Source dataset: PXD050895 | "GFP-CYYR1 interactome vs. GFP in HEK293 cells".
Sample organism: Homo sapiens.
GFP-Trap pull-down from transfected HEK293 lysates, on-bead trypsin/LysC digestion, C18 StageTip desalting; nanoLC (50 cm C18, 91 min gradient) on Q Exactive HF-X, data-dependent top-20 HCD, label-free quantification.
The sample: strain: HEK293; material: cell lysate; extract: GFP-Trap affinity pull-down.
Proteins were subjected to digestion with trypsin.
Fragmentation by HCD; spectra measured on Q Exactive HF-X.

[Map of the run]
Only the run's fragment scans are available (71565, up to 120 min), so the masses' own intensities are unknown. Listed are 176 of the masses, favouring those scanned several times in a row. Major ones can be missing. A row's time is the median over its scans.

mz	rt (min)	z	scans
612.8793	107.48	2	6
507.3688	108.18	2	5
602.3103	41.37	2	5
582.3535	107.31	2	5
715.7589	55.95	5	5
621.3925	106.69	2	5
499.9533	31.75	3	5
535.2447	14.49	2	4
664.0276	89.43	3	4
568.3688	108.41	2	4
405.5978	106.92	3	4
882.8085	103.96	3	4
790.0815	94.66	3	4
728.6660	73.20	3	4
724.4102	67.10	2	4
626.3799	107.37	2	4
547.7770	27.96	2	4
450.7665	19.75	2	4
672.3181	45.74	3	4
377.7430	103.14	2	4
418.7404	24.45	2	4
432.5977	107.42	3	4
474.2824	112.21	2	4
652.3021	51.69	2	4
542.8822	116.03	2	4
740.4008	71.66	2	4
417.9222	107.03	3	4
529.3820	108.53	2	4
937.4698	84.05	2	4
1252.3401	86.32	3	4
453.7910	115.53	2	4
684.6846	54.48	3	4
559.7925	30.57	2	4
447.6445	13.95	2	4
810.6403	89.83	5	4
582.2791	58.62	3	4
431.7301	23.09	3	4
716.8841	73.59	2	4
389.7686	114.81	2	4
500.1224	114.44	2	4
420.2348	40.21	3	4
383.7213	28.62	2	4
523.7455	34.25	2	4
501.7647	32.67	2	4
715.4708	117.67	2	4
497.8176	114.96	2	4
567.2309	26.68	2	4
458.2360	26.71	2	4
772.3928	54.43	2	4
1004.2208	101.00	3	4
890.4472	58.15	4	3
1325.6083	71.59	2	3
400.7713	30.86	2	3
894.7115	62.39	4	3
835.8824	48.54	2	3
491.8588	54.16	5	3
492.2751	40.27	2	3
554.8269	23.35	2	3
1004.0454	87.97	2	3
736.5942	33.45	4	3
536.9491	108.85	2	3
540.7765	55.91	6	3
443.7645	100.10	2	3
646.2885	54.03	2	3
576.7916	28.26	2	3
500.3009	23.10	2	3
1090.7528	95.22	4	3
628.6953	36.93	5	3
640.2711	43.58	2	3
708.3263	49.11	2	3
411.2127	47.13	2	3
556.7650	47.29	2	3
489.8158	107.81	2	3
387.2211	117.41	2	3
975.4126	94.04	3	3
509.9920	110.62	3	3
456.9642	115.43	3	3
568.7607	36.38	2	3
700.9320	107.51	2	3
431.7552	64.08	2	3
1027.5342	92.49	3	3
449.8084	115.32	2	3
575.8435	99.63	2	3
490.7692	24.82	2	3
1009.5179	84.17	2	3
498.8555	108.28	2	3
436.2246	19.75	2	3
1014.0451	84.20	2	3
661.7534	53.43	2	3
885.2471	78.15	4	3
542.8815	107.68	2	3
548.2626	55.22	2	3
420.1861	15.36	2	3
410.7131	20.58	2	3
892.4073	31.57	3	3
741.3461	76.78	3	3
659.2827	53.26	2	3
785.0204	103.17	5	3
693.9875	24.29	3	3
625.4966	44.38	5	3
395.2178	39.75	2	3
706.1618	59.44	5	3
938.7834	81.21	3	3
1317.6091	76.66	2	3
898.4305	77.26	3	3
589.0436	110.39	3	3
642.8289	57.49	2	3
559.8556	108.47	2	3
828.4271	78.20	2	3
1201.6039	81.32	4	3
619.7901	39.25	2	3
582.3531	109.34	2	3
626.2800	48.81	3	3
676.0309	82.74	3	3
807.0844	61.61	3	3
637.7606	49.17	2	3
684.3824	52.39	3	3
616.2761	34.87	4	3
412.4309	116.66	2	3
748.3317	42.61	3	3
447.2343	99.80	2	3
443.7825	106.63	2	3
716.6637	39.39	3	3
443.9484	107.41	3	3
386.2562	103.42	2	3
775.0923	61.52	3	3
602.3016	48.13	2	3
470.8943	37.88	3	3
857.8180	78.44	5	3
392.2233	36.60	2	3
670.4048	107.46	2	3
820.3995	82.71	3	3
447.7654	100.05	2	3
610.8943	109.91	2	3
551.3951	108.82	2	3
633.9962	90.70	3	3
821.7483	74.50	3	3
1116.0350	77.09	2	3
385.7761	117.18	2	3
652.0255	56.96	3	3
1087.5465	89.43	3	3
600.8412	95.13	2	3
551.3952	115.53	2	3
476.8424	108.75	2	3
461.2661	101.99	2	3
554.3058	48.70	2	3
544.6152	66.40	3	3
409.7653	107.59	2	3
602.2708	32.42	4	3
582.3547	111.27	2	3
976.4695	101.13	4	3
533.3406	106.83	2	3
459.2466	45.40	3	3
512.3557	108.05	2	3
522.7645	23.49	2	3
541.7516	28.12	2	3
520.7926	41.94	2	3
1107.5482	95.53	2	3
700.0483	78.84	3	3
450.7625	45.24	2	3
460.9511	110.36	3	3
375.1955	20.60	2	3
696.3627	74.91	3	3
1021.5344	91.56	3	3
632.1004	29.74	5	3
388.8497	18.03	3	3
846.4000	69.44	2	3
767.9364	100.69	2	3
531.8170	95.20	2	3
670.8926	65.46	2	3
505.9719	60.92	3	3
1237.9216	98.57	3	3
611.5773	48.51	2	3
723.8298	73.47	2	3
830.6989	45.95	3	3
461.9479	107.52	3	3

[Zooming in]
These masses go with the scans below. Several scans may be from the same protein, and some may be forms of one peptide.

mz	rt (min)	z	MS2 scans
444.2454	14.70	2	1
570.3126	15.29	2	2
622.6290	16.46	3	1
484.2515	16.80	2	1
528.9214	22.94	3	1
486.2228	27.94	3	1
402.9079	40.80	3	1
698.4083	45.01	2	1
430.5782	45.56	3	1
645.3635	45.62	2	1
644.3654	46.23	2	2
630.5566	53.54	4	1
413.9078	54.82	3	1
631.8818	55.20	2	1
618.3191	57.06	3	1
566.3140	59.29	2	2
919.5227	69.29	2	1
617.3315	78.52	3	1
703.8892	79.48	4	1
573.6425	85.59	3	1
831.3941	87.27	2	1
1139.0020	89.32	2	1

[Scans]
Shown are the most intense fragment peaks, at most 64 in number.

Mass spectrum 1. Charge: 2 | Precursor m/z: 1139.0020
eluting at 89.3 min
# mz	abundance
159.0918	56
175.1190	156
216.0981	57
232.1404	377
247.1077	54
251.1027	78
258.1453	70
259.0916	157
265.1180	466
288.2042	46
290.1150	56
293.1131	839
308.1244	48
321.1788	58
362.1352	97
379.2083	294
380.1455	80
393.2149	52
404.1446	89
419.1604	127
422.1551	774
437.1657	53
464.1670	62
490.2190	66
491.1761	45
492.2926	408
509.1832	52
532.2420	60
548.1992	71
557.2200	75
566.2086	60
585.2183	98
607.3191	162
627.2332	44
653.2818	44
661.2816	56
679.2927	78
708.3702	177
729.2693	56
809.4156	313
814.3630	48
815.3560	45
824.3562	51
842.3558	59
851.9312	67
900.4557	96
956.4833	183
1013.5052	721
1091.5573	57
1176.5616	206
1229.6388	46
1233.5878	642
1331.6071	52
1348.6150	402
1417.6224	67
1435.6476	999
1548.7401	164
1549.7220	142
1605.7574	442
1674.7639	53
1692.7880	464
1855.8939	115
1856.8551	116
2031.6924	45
Fragment ions: y(1) = 175.12, y(2) = 232.14, int. YS = 251.10, int. SGL = 258.15, int. EE = 259.09, a(2) = 265.12, int. YSG-H2O = 290.12, b(2) = 293.11, int. YSG = 308.12, int. EYS-H2O = 362.14, y(3) = 379.21, int. EYS = 380.15, b(3)-H2O = 404.14, b(3) = 422.16, int. EYSG = 437.17, y(4) = 492.29, a(4) = 557.22, b(4) = 585.22, y(5) = 607.32, y(6) = 708.37, b(6) = 729.27, y(7) = 809.42, a(7) = 814.36, b(7) = 842.36, y(8) = 956.48, y(9) = 1013.51, y(10) = 1176.56, y(11) = 1233.59, y(12) = 1348.62, y(13) = 1435.65, y(14) = 1548.74, y(15) = 1605.76, y(16)-H2O = 1674.76, y(16) = 1692.79
Rank 1: YEEYSGLSDGYGFTTDLFGR
Estimated confidence: 0.99
Also possible: none close
Protein: Heterogeneous nuclear ribonucleoprotein F (HNRNPF, P52597)

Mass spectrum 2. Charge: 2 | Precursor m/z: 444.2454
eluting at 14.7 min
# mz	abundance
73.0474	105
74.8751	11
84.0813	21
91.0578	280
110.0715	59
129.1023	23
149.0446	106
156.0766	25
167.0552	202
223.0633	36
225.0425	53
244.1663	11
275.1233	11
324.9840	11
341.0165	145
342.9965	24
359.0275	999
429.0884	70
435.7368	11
Fragment ions: immonium K-NH3 = 84.08, y(1)-H2O = 129.10, y(2) = 244.17, prec-NH3++ = 435.74
Rank 1: KEEKEPK
Estimated confidence: 0.60
Also possible: none of these (prob. 0.40)
Protein: Microtubule-associated protein 1B (MAP1B, P46821), if the peptide is right

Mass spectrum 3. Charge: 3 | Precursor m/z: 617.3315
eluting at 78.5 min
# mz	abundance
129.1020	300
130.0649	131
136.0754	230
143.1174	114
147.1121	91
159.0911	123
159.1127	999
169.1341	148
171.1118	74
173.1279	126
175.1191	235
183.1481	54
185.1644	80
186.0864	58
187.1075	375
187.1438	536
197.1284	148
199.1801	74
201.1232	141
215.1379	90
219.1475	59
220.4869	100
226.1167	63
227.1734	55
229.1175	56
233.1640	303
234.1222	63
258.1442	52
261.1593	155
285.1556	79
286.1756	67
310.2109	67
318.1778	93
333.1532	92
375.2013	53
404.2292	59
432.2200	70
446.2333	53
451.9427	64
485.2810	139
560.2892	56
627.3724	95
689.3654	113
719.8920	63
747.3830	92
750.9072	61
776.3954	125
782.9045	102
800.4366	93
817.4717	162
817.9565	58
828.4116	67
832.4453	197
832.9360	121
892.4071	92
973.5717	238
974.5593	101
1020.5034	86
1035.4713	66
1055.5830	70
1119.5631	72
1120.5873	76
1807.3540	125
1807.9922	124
Fragment ions: a(2) = 159.11, y(1) = 175.12, b(2) = 187.11, int. VAN = 285.16, b(3) = 286.18, int. ANF = 333.15, int. NFI = 375.20, int. VANF = 432.22, int. ANFI = 446.23, y(9)++ = 560.29, y(12)++ = 747.38, y(13)-CH4SO++ = 750.91, y(13)++ = 782.90, y(14)-CH4SO++ = 800.44, y(7)-CH4SO = 828.41, y(14)++ = 832.45, y(7) = 892.41, y(8) = 1020.50, b(10)-H2O = 1055.58, y(9) = 1119.56
Rank 1: SVVANFIVKDLLM(ox)NDR
Estimated confidence: 0.90
Also possible: none close
Protein: Sister chromatid cohesion protein PDS5 homolog A (PDS5A, Q29RF7)

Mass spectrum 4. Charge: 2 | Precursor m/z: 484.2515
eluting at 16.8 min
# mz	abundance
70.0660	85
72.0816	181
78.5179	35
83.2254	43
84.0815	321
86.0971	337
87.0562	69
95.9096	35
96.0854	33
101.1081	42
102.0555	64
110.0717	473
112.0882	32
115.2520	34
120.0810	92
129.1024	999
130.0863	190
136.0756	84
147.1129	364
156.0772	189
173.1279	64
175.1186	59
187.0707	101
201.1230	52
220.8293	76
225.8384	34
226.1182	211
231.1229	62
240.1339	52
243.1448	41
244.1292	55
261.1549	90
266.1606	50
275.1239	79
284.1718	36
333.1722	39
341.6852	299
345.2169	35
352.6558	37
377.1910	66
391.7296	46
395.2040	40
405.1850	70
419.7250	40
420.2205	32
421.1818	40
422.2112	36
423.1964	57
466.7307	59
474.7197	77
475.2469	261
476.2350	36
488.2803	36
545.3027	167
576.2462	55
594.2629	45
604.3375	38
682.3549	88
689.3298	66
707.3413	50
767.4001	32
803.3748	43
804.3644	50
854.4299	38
Fragment ions: immonium V = 72.08, immonium K-NH3 = 84.08, immonium L/I = 86.10, immonium N = 87.06, immonium K = 101.11, a(1) = 102.06, immonium H = 110.07, y(1)-H2O = 129.10, y(1)-NH3 = 130.09, y(1) = 147.11, b(2) = 187.07, y(2)-H2O = 243.14, y(2)-NH3 = 244.13, y(2) = 261.15, y(7)-NH3++ = 333.17, y(7)++ = 341.69, a(4) = 395.20, b(4)-H2O = 405.19, y(9)++ = 419.73, b(4) = 423.20, prec-H2O++ = 475.25, y(5) = 488.28, y(6) = 545.30, b(7)-H2O = 576.25, b(7) = 594.26, y(7) = 682.35, b(8)-H2O = 689.33, b(8) = 707.34, b(9)-H2O = 803.37, b(9)-NH3 = 804.36
Rank 1: EGVHGGGLNK
Estimated confidence: 0.99
Also possible: none close
Protein: Profilin-2 (PFN2, P35080)

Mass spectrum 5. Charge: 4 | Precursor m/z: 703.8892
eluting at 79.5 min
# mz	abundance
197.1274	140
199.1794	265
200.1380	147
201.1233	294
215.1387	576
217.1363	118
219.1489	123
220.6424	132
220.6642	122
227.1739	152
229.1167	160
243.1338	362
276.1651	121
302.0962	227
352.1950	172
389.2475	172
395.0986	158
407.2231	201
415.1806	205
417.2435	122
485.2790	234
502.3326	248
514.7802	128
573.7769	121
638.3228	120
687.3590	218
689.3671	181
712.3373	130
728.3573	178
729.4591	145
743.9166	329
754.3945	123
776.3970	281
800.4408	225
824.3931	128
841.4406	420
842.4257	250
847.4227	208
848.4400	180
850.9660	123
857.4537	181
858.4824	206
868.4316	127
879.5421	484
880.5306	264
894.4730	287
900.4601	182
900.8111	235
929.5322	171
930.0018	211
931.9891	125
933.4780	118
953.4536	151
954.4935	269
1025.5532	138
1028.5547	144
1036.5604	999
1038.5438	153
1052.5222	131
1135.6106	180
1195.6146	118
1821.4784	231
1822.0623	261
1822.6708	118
Fragment ions: a(2) = 215.14, b(2) = 243.13, int. LTH = 352.20, y(11)++ = 687.36, y(5) = 712.34, b(6) = 728.36, y(12)++ = 743.92, y(13)++ = 800.44, b(7)-NH3 = 824.39, b(7) = 841.44, y(14)++ = 850.97, y(22)+++ = 857.45, y(15)++ = 894.47, y(16)++ = 930.00, b(9) = 1025.55, y(8) = 1036.56, y(9) = 1135.61, b(11)-H2O = 1195.61
Rank 1: IEEARELLASTILTHVPVKEFNFR
Estimated confidence: 0.99
Also possible: none close
Protein: DNA-directed RNA polymerase III subunit RPC2 (POLR3B, Q9NW08)

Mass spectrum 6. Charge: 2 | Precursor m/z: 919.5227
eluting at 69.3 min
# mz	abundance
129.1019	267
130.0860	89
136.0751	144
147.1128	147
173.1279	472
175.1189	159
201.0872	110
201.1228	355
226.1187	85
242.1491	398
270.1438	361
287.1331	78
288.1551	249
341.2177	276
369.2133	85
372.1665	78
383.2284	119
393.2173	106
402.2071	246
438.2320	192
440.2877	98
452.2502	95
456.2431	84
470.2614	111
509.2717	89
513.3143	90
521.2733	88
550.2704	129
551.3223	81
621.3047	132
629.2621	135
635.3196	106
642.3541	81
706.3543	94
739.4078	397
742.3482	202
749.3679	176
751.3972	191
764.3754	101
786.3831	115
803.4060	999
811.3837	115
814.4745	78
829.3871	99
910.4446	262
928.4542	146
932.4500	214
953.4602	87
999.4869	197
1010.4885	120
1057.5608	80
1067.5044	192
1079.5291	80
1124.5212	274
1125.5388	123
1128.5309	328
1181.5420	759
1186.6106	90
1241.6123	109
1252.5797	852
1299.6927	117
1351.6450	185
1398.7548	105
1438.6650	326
Fragment ions: y(1)-H2O = 129.10, y(1)-NH3 = 130.09, y(1) = 147.11, b(2) = 242.15, b(3) = 341.22, b(4) = 440.29, y(7) = 814.47, y(9) = 1057.56, y(10) = 1186.61, y(11) = 1299.69, y(12) = 1398.75
Rank 1: IQVVVLENEGLQQQLK
Estimated confidence: 0.90
Also possible: none close
Protein: Serologically defined colon cancer antigen 8 (SDCCAG8, Q86SQ7)
Further peaks fit a co-eluting peptide: SISISVAGGGGGFGAAGGFGGR (2+), giving y(1) = 175.12, b(2) = 201.12, b(3) = 288.16, y(6) = 550.27, y(7) = 621.30, y(9) = 749.37, y(11) = 953.46, y(13) = 1067.50, y(14) = 1124.52, y(15) = 1181.54, y(16) = 1252.58, y(17) = 1351.65

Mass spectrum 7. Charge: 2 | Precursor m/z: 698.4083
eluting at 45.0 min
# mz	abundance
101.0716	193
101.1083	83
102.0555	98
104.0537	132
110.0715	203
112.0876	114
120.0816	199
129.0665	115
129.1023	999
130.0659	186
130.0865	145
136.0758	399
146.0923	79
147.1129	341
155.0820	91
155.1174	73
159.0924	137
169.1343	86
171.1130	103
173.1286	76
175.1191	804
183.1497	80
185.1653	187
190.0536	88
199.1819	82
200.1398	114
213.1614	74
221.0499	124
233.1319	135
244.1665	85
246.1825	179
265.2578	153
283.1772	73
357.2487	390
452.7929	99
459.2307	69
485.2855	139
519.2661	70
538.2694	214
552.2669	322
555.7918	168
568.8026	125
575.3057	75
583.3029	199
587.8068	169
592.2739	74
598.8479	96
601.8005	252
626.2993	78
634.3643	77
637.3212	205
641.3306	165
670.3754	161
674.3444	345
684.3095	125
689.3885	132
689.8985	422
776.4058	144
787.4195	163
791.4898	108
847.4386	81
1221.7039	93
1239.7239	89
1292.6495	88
Fragment ions: a(1) = 101.11, immonium E = 102.06, immonium R-NH3 = 112.09, immonium Y = 136.08, y(1) = 175.12, b(2) = 200.14, y(7)++ = 452.79, y(9)++ = 598.85, y(10)++ = 634.36, prec-NH3++ = 689.90, y(6) = 791.49, b(10) = 1221.70
Rank 1: KAYELALYLRR
Estimated confidence: 0.99
Also possible: none close
Protein: a variant or close relative of Profilin-2 (PFN2, P35080)

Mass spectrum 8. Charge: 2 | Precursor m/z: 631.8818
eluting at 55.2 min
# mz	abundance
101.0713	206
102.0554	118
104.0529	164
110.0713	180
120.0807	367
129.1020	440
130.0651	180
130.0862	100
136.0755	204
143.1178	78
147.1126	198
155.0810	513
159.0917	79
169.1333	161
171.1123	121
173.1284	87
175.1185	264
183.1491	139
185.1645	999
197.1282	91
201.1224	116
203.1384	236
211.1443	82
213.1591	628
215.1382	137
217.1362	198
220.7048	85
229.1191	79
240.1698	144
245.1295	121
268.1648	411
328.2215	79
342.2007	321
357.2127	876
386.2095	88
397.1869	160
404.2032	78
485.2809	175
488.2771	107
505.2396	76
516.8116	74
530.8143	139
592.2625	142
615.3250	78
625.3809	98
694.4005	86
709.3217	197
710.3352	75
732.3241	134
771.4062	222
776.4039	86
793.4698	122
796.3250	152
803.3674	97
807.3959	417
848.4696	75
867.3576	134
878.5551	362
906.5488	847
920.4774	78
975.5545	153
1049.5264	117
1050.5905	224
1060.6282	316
Fragment ions: immonium Q = 101.07, a(2) = 185.16, y(2) = 203.14, b(2) = 213.16, int. LPG = 268.16, y(4) = 357.21, b(10)++ = 530.81, b(5) = 625.38, b(7) = 793.47, a(8) = 878.56, b(8) = 906.55, b(10) = 1060.63
Rank 1: LVQQRPALPGLA
Estimated confidence: 0.60
Also possible: none of these (prob. 0.40)
Protein: HEAT repeat-containing protein 3 (HEATR3, Q7Z4Q2), if the peptide is right

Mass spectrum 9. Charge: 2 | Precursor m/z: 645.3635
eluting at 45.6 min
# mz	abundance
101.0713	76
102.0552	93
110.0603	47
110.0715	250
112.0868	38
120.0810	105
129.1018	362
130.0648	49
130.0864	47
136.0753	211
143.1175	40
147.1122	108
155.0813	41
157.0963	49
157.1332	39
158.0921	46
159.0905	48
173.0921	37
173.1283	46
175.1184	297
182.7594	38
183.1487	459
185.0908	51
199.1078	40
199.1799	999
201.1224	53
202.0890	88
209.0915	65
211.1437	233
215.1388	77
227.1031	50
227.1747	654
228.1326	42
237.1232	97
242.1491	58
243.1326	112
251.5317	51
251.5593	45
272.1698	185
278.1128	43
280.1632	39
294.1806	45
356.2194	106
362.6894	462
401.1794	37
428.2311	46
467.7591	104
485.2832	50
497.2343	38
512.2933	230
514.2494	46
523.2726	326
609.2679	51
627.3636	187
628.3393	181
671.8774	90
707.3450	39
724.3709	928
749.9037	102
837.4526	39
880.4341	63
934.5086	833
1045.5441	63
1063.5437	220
Fragment ions: immonium E = 102.06, immonium H = 110.07, immonium R-NH3 = 112.09, y(1)-NH3 = 158.09, y(1) = 175.12, int. PI-CO = 183.15, int. EP-CO = 199.11, a(2) = 199.18, int. EP-H2O = 209.09, int. PI = 211.14, int. IE-CO = 215.14, int. EP = 227.10, b(2) = 227.17, int. IE = 243.13, b(3) = 356.22, y(6)++ = 362.69, y(8)++ = 467.76, y(4) = 512.29, y(9)-H2O++ = 523.27, y(6)-NH3 = 707.35, y(6) = 724.37, y(7) = 837.45, y(8) = 934.51, y(9)-H2O = 1045.54, y(9) = 1063.54
Rank 1: LIEPIPDSHIR
Estimated confidence: 0.99
Also possible: none close
Protein: E3 ubiquitin-protein ligase Midline-1 (MID1, O15344)

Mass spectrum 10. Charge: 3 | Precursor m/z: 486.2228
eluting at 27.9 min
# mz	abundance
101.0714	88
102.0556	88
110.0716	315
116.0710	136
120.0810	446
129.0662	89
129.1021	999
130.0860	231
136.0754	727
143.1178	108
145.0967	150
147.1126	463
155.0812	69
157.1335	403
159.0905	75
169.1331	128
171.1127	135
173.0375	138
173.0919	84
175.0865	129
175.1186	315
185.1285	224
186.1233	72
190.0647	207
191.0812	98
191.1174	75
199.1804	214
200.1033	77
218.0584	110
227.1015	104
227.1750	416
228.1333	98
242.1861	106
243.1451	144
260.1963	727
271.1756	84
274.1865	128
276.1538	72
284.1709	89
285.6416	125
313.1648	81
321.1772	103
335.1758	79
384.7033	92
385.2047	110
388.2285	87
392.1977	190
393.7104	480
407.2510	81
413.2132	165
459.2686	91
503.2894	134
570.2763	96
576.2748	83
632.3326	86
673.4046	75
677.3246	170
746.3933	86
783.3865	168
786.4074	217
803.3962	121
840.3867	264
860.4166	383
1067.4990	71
Fragment ions: immonium E = 102.06, immonium H = 110.07, y(1)-H2O = 129.10, y(1)-NH3 = 130.09, immonium Y = 136.08, y(1) = 147.11, a(2) = 190.06, int. AGA = 200.10, b(2) = 218.06, int. GAV = 228.13, y(2) = 276.15, y(3) = 413.21, y(4) = 576.27, y(5) = 677.32, y(6) = 840.39
Rank 1: NCTAGAVYTYHEK
Estimated confidence: 0.99
Also possible: none close
Protein: Nitric oxide synthase-interacting protein (NOSIP, Q9Y314)

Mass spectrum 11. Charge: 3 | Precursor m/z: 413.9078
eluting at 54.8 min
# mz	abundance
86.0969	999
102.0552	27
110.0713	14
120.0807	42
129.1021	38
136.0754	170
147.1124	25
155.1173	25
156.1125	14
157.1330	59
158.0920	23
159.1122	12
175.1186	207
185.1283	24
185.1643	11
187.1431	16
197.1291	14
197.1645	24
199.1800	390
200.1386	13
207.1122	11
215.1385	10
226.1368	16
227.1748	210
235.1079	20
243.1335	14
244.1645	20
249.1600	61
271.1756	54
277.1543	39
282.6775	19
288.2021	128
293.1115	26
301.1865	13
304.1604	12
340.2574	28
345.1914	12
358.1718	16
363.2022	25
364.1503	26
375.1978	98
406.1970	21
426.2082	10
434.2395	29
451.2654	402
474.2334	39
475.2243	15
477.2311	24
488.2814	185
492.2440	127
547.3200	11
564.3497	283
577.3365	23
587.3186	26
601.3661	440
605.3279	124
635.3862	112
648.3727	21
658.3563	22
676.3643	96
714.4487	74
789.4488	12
Compared with scan 7, the neutral mass is about 156.10 Da lighter. The peaks in common include scan 7's b(2) and y(1). Moved by the same mass: scan 7's y(6) to 635.39 (y(5) here).
Fragment ions: immonium L/I = 86.10, immonium E = 102.06, immonium Y = 136.08, int. LA-CO = 157.13, y(1)-NH3 = 158.09, y(1) = 175.12, int. LA = 185.13, b(2) = 200.14, int. AY-CO = 207.11, int. EL-CO = 215.14, y(3)++ = 226.14, int. AY = 235.11, int. EL = 243.13, int. LY-CO = 249.16, y(2)-NH3 = 271.18, int. LY = 277.15, y(4)++ = 282.68, y(2) = 288.20, int. YE = 293.11, b(3)-H2O = 345.19, b(3) = 363.20, int. AYE = 364.15, int. YEL = 406.20, y(3)-NH3 = 434.24, y(3) = 451.27, b(4)-H2O = 474.23, int. AYEL = 477.23, b(4) = 492.24, y(4)-NH3 = 547.32, y(4) = 564.35, a(5) = 577.34, b(5)-H2O = 587.32, b(5) = 605.33, y(5) = 635.39, a(6) = 648.37, b(6)-H2O = 658.36, b(6) = 676.36, b(7) = 789.45
Rank 1: KAYELALYLR
Estimated confidence: 0.99
Also possible: none close
Protein: a variant or close relative of Profilin-2 (PFN2, P35080)

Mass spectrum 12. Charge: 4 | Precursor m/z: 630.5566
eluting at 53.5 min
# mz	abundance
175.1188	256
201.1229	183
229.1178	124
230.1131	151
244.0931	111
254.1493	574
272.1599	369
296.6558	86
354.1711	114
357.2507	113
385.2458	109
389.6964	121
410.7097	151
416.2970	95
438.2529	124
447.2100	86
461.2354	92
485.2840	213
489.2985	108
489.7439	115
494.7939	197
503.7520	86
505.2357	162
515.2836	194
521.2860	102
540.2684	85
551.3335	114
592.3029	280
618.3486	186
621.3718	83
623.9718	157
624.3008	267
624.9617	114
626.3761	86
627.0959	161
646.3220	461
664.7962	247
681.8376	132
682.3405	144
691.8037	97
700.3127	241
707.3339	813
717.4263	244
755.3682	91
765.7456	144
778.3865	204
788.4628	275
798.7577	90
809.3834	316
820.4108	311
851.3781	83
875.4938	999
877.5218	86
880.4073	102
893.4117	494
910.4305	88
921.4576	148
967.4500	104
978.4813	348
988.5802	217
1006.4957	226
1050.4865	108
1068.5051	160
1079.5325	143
Fragment ions: y(1) = 175.12, int. GGE = 244.09, y(7)++ = 389.70, y(8)++ = 447.21, y(9)++ = 503.75, b(10)++ = 505.24, y(4) = 521.29, b(13)++ = 664.80, y(13)++ = 681.84, y(13)++ 13C = 682.34, b(14)-NH3++ = 691.80, b(14)++ = 700.31, y(14)++ = 755.37, y(7) = 778.39, y(8) = 893.41, y(9) = 1006.50
Rank 1: HGKELGGESNFGDALLDAGESMKR as its M+1 isotope
Estimated confidence: 0.90
Also possible: none close
Protein: Endophilin-A2 (SH3GL1, Q99961)
Further peaks fit a co-eluting peptide: KGTDIMYTGTLDCWRK (3+), giving b(5) = 515.28, y(4) = 592.30, b(6) = 646.32, b(7) = 809.38, y(6) = 820.41, b(8) = 910.43, y(7) = 921.46, b(9) = 967.45, y(8) = 978.48, b(10) = 1068.51, y(9) = 1079.53

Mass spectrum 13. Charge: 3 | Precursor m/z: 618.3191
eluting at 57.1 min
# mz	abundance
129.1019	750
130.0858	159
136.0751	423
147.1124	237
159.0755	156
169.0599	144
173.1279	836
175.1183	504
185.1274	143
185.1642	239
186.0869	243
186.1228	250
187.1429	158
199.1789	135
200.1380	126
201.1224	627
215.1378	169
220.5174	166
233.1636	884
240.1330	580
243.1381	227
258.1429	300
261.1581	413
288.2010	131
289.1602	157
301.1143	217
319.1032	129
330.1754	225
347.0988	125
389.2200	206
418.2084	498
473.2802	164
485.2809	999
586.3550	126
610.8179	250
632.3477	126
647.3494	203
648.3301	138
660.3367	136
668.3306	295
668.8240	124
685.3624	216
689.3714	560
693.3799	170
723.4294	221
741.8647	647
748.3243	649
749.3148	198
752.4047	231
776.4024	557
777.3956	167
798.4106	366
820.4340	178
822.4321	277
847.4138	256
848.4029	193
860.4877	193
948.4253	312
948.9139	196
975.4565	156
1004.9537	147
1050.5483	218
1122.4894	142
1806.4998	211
Fragment ions: b(2) = 159.08, y(1) = 175.12, b(3)-H2O = 240.13, b(3) = 258.14, y(2) = 289.16, y(4) = 473.28, y(10)++ = 610.82, y(11)++ = 668.33, y(6) = 723.43, y(12)++ = 741.86, y(13)++ = 798.41, y(7) = 860.49, b(9)-H2O = 975.46
Rank 1: ASVLFDTMQHHLALNR
Estimated confidence: 0.99
Also possible: none close
Protein: Microtubule-associated protein 1B (MAP1B, P46821)

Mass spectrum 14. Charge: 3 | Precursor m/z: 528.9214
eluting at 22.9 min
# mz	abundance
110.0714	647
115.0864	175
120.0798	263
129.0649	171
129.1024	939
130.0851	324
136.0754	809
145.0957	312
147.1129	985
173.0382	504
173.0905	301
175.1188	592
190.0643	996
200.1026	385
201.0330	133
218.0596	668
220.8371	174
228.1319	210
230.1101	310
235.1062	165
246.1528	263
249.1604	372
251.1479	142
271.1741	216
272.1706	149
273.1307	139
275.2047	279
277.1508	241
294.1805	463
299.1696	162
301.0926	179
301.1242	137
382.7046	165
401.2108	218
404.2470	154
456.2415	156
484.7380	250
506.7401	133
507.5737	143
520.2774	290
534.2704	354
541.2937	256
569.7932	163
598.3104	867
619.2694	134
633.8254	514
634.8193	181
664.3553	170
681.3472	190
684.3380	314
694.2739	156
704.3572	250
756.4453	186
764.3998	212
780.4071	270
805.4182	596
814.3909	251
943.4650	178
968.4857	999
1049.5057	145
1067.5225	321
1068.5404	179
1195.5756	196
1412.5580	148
Against scan 10, this peptide measures about 128.10 Da heavier. The peaks in common include that scan's b(2) and y(1). Moved by the same mass: scan 10's y(2) to 404.25 (y(3) here), y(4) to 704.36 (y(5) here), y(5) to 805.42 (y(6) here), y(6) to 968.49 (y(7) here).
Fragment ions: immonium H = 110.07, int. AG = 129.06, y(1)-H2O = 129.10, y(1)-NH3 = 130.09, immonium Y = 136.08, int. TA-CO = 145.10, y(1) = 147.11, int. TA = 173.09, a(2) = 190.06, int. AGA = 200.10, b(2)-NH3 = 201.03, b(2) = 218.06, int. GAV = 228.13, int. TAG = 230.11, y(2) = 275.20, int. AGAV = 299.17, b(3)-H2O = 301.09, y(3) = 404.25, y(7)++ = 484.74, y(8)++ = 534.27, y(9)++ = 569.79, y(10)++ = 598.31, y(11)++ = 633.83, y(12)++ = 684.34, y(5) = 704.36, y(6) = 805.42, y(7) = 968.49
Rank 1: NCTAGAVYTYHEKK
Estimated confidence: 0.99
Also possible: none close
Protein: Nitric oxide synthase-interacting protein (NOSIP, Q9Y314)

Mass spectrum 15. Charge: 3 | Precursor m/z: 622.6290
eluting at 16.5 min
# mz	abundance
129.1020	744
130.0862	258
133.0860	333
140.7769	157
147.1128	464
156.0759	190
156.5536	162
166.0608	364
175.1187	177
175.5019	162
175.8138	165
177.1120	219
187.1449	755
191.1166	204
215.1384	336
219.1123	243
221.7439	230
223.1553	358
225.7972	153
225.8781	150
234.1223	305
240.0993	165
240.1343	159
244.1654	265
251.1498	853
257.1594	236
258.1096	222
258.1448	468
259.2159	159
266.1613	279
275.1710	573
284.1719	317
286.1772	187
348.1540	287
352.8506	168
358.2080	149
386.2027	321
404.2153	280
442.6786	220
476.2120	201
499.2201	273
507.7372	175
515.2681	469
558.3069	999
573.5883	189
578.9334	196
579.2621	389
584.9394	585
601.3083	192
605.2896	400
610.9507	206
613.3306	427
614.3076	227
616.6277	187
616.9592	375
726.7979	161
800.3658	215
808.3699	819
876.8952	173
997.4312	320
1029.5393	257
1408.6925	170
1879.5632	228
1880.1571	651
Fragment ions: y(1)-H2O = 129.10, y(1)-NH3 = 130.09, y(1) = 147.11, a(2) = 223.16, b(2) = 251.15, y(2)-H2O = 266.16, y(2) = 284.17, b(9)++ = 499.22, y(5) = 613.33, prec-H2O+++ = 616.63, prec-NH3+++ = 616.96, b(13)-NH3++ = 726.80, y(14)++ = 808.37, y(15)++ = 876.90, b(9) = 997.43
Rank 1: LHGRSDESDQQESLHK
Estimated confidence: 0.90
Also possible: none close
Protein: Translation initiation factor eIF2B subunit beta (EIF2B2, P49770)

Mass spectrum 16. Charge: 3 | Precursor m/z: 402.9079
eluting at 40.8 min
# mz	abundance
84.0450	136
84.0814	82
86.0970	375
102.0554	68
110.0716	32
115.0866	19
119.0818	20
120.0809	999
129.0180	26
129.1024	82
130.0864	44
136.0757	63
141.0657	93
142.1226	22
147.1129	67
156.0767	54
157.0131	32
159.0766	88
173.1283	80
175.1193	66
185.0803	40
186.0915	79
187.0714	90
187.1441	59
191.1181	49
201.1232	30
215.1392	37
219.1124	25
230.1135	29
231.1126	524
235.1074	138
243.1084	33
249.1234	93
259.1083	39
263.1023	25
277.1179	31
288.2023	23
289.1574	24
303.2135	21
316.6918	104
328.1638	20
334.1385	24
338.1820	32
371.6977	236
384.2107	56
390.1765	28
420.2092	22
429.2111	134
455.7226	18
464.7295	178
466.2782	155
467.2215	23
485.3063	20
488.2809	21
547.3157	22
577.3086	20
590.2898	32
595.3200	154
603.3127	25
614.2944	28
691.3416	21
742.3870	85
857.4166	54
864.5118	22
Fragment ions: immonium E-H2O = 84.05, immonium K-NH3 = 84.08, immonium L/I = 86.10, immonium E = 102.06, y(1)-H2O = 129.10, y(1)-NH3 = 130.09, immonium Y = 136.08, y(1) = 147.11, a(2) = 187.14, y(2)-NH3 = 201.12, b(2) = 215.14, y(8)-NH3++ = 488.28, y(9)++ = 547.32, y(7) = 864.51
Rank 1: LTQYLKEIAK
Estimated confidence: 0.90
Also possible: none close
Protein: Ubiquitin-like domain-containing CTD phosphatase 1 (UBLCP1, Q8WVY7)
Further peaks fit a co-eluting peptide: EFADFEYRK (3+), giving b(2) = 277.12, y(2) = 303.21, y(3) = 466.28, y(4) = 595.32, y(5) = 742.39, y(6) = 857.42

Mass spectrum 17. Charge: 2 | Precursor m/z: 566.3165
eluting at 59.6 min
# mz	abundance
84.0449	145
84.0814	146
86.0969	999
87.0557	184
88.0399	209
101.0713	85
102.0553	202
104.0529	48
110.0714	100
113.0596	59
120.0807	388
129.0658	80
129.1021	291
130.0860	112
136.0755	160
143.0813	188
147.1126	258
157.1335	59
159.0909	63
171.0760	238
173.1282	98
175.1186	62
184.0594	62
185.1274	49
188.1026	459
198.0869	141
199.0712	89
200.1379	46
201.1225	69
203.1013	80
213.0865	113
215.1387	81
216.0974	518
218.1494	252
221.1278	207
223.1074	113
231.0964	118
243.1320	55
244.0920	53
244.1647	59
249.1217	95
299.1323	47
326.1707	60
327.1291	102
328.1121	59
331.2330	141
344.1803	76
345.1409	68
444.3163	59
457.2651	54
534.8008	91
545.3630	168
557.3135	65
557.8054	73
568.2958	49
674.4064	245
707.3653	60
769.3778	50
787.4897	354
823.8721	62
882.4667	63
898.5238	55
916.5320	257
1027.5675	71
Fragment ions: immonium E-H2O = 84.04, immonium K-NH3 = 84.08, immonium L/I = 86.10, a(1) = 87.06, immonium E = 102.06, y(1)-H2O = 129.10, y(1)-NH3 = 130.09, y(1) = 147.11, int. LA-CO = 157.13, int. LA = 185.13, a(2) = 188.10, b(2)-H2O = 198.09, b(2)-NH3 = 199.07, y(2)-H2O = 200.14, y(2)-NH3 = 201.12, int. TE-CO = 203.10, int. TE-H2O = 213.09, int. TL = 215.14, b(2) = 216.10, y(2) = 218.15, int. TE = 231.10, int. EL = 243.13, int. TEL-H2O = 326.17, b(3)-H2O = 327.13, b(3)-NH3 = 328.11, y(3) = 331.23, int. TEL = 344.18, b(3) = 345.14, y(4) = 444.32, int. LETL = 457.27, y(5) = 545.36, prec-H2O++ = 557.31, prec-NH3++ = 557.81, y(6) = 674.41, y(7) = 787.49, y(8)-H2O = 898.52, y(8) = 916.53
Rank 1: NTELETLLAK
Estimated confidence: 0.99
Also possible: none close
Protein: E3 ubiquitin-protein ligase Midline-1 (MID1, O15344)

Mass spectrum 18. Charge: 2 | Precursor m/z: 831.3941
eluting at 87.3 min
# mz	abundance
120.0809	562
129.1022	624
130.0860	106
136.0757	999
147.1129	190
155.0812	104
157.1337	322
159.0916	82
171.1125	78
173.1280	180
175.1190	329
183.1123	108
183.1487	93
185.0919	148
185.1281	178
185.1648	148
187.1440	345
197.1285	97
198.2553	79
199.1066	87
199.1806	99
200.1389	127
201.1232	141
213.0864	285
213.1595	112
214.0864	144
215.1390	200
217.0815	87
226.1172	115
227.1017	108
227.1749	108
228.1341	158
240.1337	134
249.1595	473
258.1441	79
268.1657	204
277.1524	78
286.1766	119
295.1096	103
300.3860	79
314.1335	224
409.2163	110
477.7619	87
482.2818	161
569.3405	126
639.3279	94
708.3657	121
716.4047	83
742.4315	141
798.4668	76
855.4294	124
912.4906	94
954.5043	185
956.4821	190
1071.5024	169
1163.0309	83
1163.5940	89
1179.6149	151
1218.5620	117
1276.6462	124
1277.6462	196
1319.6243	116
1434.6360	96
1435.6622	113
Fragment ions: immonium F = 120.08, y(1) = 175.12, a(2) = 200.14, b(2) = 228.13, y(3) = 409.22, y(6) = 708.37, y(7) = 855.43, y(8) = 956.48, y(9) = 1071.50, y(10) = 1218.56, y(11) = 1319.62, y(12) = 1434.64
Rank 1: LNDTFDTFALDFSR
Estimated confidence: 0.99
Also possible: none close
Protein: E3 ubiquitin-protein ligase Midline-1 (MID1, O15344)

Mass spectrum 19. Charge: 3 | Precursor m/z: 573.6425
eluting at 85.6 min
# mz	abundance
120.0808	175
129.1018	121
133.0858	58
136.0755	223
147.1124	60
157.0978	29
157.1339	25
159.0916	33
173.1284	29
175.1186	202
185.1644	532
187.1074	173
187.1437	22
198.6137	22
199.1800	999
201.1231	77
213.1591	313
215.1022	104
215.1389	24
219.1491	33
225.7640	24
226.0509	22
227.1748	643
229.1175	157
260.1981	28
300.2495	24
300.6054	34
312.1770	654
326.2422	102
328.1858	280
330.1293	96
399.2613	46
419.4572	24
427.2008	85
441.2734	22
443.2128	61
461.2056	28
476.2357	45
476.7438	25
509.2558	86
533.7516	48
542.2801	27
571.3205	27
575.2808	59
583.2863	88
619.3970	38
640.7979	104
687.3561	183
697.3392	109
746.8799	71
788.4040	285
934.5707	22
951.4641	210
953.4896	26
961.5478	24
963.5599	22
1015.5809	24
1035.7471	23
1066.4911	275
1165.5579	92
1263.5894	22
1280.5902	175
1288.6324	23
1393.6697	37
Fragment ions: immonium F = 120.08, immonium Y = 136.08, y(1) = 175.12, int. LV-CO = 185.16, int. DV-CO = 187.11, int. TL-CO = 187.14, a(2) = 199.18, int. LD-CO = 201.12, int. LV = 213.16, int. DV = 215.10, int. TL = 215.14, b(2) = 227.17, int. LD = 229.12, y(2) = 312.18, b(3) = 326.24, int. VLD = 328.19, int. DVD = 330.13, y(3) = 427.20, int. LDVD = 443.21, y(7)++ = 476.24, y(8)++ = 533.75, y(9)++ = 583.29, y(10)++ = 640.80, y(5) = 687.36, y(11)++ = 697.34, y(12)++ = 746.88, y(6) = 788.40, y(7) = 951.46, y(8) = 1066.49, y(9) = 1165.56, y(10) = 1280.59, y(11) = 1393.67
Rank 1: LLVLDVDYTLFDHR
Estimated confidence: 0.99
Also possible: none close
Protein: Ubiquitin-like domain-containing CTD phosphatase 1 (UBLCP1, Q8WVY7)

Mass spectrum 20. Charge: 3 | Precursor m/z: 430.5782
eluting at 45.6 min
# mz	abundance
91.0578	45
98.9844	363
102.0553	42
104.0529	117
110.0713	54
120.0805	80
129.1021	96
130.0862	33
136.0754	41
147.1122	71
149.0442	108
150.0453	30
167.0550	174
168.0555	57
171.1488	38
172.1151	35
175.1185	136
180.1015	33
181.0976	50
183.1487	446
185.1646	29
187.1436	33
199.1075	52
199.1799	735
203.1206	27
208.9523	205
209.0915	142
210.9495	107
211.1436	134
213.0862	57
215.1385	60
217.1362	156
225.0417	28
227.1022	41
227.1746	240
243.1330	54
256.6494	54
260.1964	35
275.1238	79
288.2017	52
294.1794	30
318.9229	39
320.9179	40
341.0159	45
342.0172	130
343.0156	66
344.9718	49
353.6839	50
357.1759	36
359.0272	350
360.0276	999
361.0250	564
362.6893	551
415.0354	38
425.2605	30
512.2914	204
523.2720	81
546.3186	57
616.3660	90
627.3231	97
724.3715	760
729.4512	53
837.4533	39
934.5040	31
Same neutral mass as scan 9, in a different charge state and at about the same time. The peaks in common include scan 9's b(2), y(1), y(4), y(6), y(6)++, y(7) and y(8).
Fragment ions: immonium E = 102.06, immonium H = 110.07, y(1) = 175.12, a(2) = 199.18, b(2) = 227.17, y(4)++ = 256.65, y(2) = 288.20, y(6)-H2O++ = 353.68, y(6)++ = 362.69, y(3) = 425.26, y(4) = 512.29, y(9)-H2O++ = 523.27, y(5) = 627.32, y(6) = 724.37, y(7) = 837.45, y(8) = 934.50
Rank 1: LIEPIPDSHIR
Estimated confidence: 0.99
Also possible: none close
Protein: E3 ubiquitin-protein ligase Midline-1 (MID1, O15344)

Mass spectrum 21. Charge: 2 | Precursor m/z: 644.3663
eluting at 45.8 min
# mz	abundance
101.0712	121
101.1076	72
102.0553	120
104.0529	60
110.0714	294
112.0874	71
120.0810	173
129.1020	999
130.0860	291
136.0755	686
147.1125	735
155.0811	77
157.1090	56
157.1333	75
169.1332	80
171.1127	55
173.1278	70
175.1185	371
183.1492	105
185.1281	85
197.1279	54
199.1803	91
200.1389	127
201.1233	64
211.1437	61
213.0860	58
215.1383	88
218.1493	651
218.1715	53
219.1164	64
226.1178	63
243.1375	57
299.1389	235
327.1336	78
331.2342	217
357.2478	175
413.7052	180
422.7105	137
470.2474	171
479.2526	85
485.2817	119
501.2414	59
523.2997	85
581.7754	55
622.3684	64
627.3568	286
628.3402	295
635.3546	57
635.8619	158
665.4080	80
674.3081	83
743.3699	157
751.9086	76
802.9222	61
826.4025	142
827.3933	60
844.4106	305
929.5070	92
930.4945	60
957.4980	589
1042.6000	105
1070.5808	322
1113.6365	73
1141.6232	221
Compared with scan 17, this peptide measures about 156.10 Da heavier. Shared peaks include that scan's y(1), y(2) and y(3). Moved by the same mass: that scan's b(3) to 501.24 (b(4) here).
Fragment ions: immonium K = 101.11, immonium E = 102.06, immonium R-NH3 = 112.09, y(1)-H2O = 129.10, y(1)-NH3 = 130.09, y(1) = 147.11, int. LA-CO = 157.13, int. LA = 185.13, int. TL-H2O = 197.13, y(2)-H2O = 200.14, y(2)-NH3 = 201.12, int. TL = 215.14, y(2) = 218.15, y(3) = 331.23, b(7)-H2O++ = 413.71, b(7)++ = 422.71, b(8)-H2O++ = 470.25, b(8)++ = 479.25, b(4) = 501.24, prec-H2O++ = 635.35, b(6) = 743.37, b(7)-H2O = 826.40, b(7)-NH3 = 827.39, b(7) = 844.41, a(8) = 929.51, b(8) = 957.50, b(9) = 1070.58, b(10) = 1141.62
Rank 1: RNTELETLLAK
Estimated confidence: 0.99
Also possible: none close
Protein: E3 ubiquitin-protein ligase Midline-1 (MID1, O15344)

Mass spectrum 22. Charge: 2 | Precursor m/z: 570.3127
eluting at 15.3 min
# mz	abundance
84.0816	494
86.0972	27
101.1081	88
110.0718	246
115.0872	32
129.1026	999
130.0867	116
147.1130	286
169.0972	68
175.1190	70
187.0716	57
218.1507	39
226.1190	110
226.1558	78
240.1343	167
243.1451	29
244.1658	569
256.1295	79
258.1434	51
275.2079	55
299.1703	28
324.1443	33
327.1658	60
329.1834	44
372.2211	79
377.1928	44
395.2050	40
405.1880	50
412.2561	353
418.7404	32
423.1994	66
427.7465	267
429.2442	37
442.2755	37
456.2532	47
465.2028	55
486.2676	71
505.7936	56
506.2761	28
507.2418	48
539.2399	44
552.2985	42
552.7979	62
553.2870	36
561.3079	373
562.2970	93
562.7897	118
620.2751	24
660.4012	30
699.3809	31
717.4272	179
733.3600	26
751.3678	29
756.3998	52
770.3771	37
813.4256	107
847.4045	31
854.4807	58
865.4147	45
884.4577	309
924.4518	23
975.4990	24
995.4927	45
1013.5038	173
Fragment ions: immonium K-NH3 = 84.08, immonium L/I = 86.10, immonium K = 101.11, immonium H = 110.07, y(1)-H2O = 129.10, y(1)-NH3 = 130.09, y(1) = 147.11, b(2) = 187.07, a(3) = 258.14, y(2) = 275.21, y(3)-NH3 = 372.22, a(4) = 395.21, b(4)-H2O = 405.19, y(8)-H2O++ = 418.74, b(4) = 423.20, y(8)++ = 427.75, y(10)++ = 505.79, prec-H2O++ = 561.31, b(7)-H2O = 620.28, y(6) = 660.40, y(7) = 717.43, b(8)-H2O = 733.36, b(8) = 751.37, b(9)-H2O = 847.40, y(8) = 854.48, b(9) = 865.41, b(10)-H2O = 975.50
Rank 1: EGVHGGTLNKK
Estimated confidence: 0.99
Also possible: none close
Protein: a variant or close relative of Profilin-2 (PFN2, P35080)
Further peaks fit a co-eluting peptide: KEAGGGGVGGPGAK (2+), giving y(2) = 218.15, b(3) = 329.18, y(5) = 429.24, y(6) = 486.27, y(9) = 699.38, y(10) = 756.40, b(10) = 770.38, y(11) = 813.43, y(12) = 884.46, b(12) = 924.45, b(13) = 995.49, y(13) = 1013.50

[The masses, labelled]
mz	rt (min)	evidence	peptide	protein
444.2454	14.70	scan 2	KEEKEPK (uncertain)	MAP1B, if the peptide is right
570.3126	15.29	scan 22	EGVHGGTLNKK	a variant or close relative of PFN2
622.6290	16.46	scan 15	LHGRSDESDQQESLHK	EIF2B2
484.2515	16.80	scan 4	EGVHGGGLNK	PFN2
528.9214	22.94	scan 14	NCTAGAVYTYHEKK	NOSIP
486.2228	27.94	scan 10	NCTAGAVYTYHEK	NOSIP
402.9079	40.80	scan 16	LTQYLKEIAK	UBLCP1
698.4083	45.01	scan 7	KAYELALYLRR	a variant or close relative of PFN2
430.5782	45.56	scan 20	LIEPIPDSHIR	MID1
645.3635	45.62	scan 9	LIEPIPDSHIR	MID1
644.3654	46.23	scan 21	RNTELETLLAK	MID1
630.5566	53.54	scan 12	HGKELGGESNFGDALLDAGESMKR as its M+1 isotope	SH3GL1
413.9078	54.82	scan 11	KAYELALYLR	a variant or close relative of PFN2
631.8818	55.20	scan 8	LVQQRPALPGLA (uncertain)	HEATR3, if the peptide is right
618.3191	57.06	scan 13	ASVLFDTMQHHLALNR	MAP1B
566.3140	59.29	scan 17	NTELETLLAK	MID1
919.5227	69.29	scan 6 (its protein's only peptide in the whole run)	IQVVVLENEGLQQQLK	SDCCAG8 (rests on one peptide)
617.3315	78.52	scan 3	SVVANFIVKDLLM(ox)NDR	PDS5A
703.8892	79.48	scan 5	IEEARELLASTILTHVPVKEFNFR	POLR3B
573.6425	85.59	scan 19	LLVLDVDYTLFDHR	UBLCP1
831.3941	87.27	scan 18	LNDTFDTFALDFSR	MID1
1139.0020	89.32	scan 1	YEEYSGLSDGYGFTTDLFGR	HNRNPF

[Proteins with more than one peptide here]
- Scans 4, 7, 11 and 22: 4 peptides of Profilin-2 (PFN2, P35080) or of its close relatives.
- Scans 9, 17, 18, 20 and 21: 4 peptides of E3 ubiquitin-protein ligase Midline-1 (MID1, O15344). These scans cover residues 161-171, 233-243 and 355-368 of its 667 residues.
- Scans 10 and 14: 2 peptides of Nitric oxide synthase-interacting protein (NOSIP, Q9Y314). These scans cover residues 7-20 of its 301 residues.
- Scans 16 and 19: 2 peptides of Ubiquitin-like domain-containing CTD phosphatase 1 (UBLCP1, Q8WVY7). These scans cover residues 139-152 and 287-296 of its 318 residues.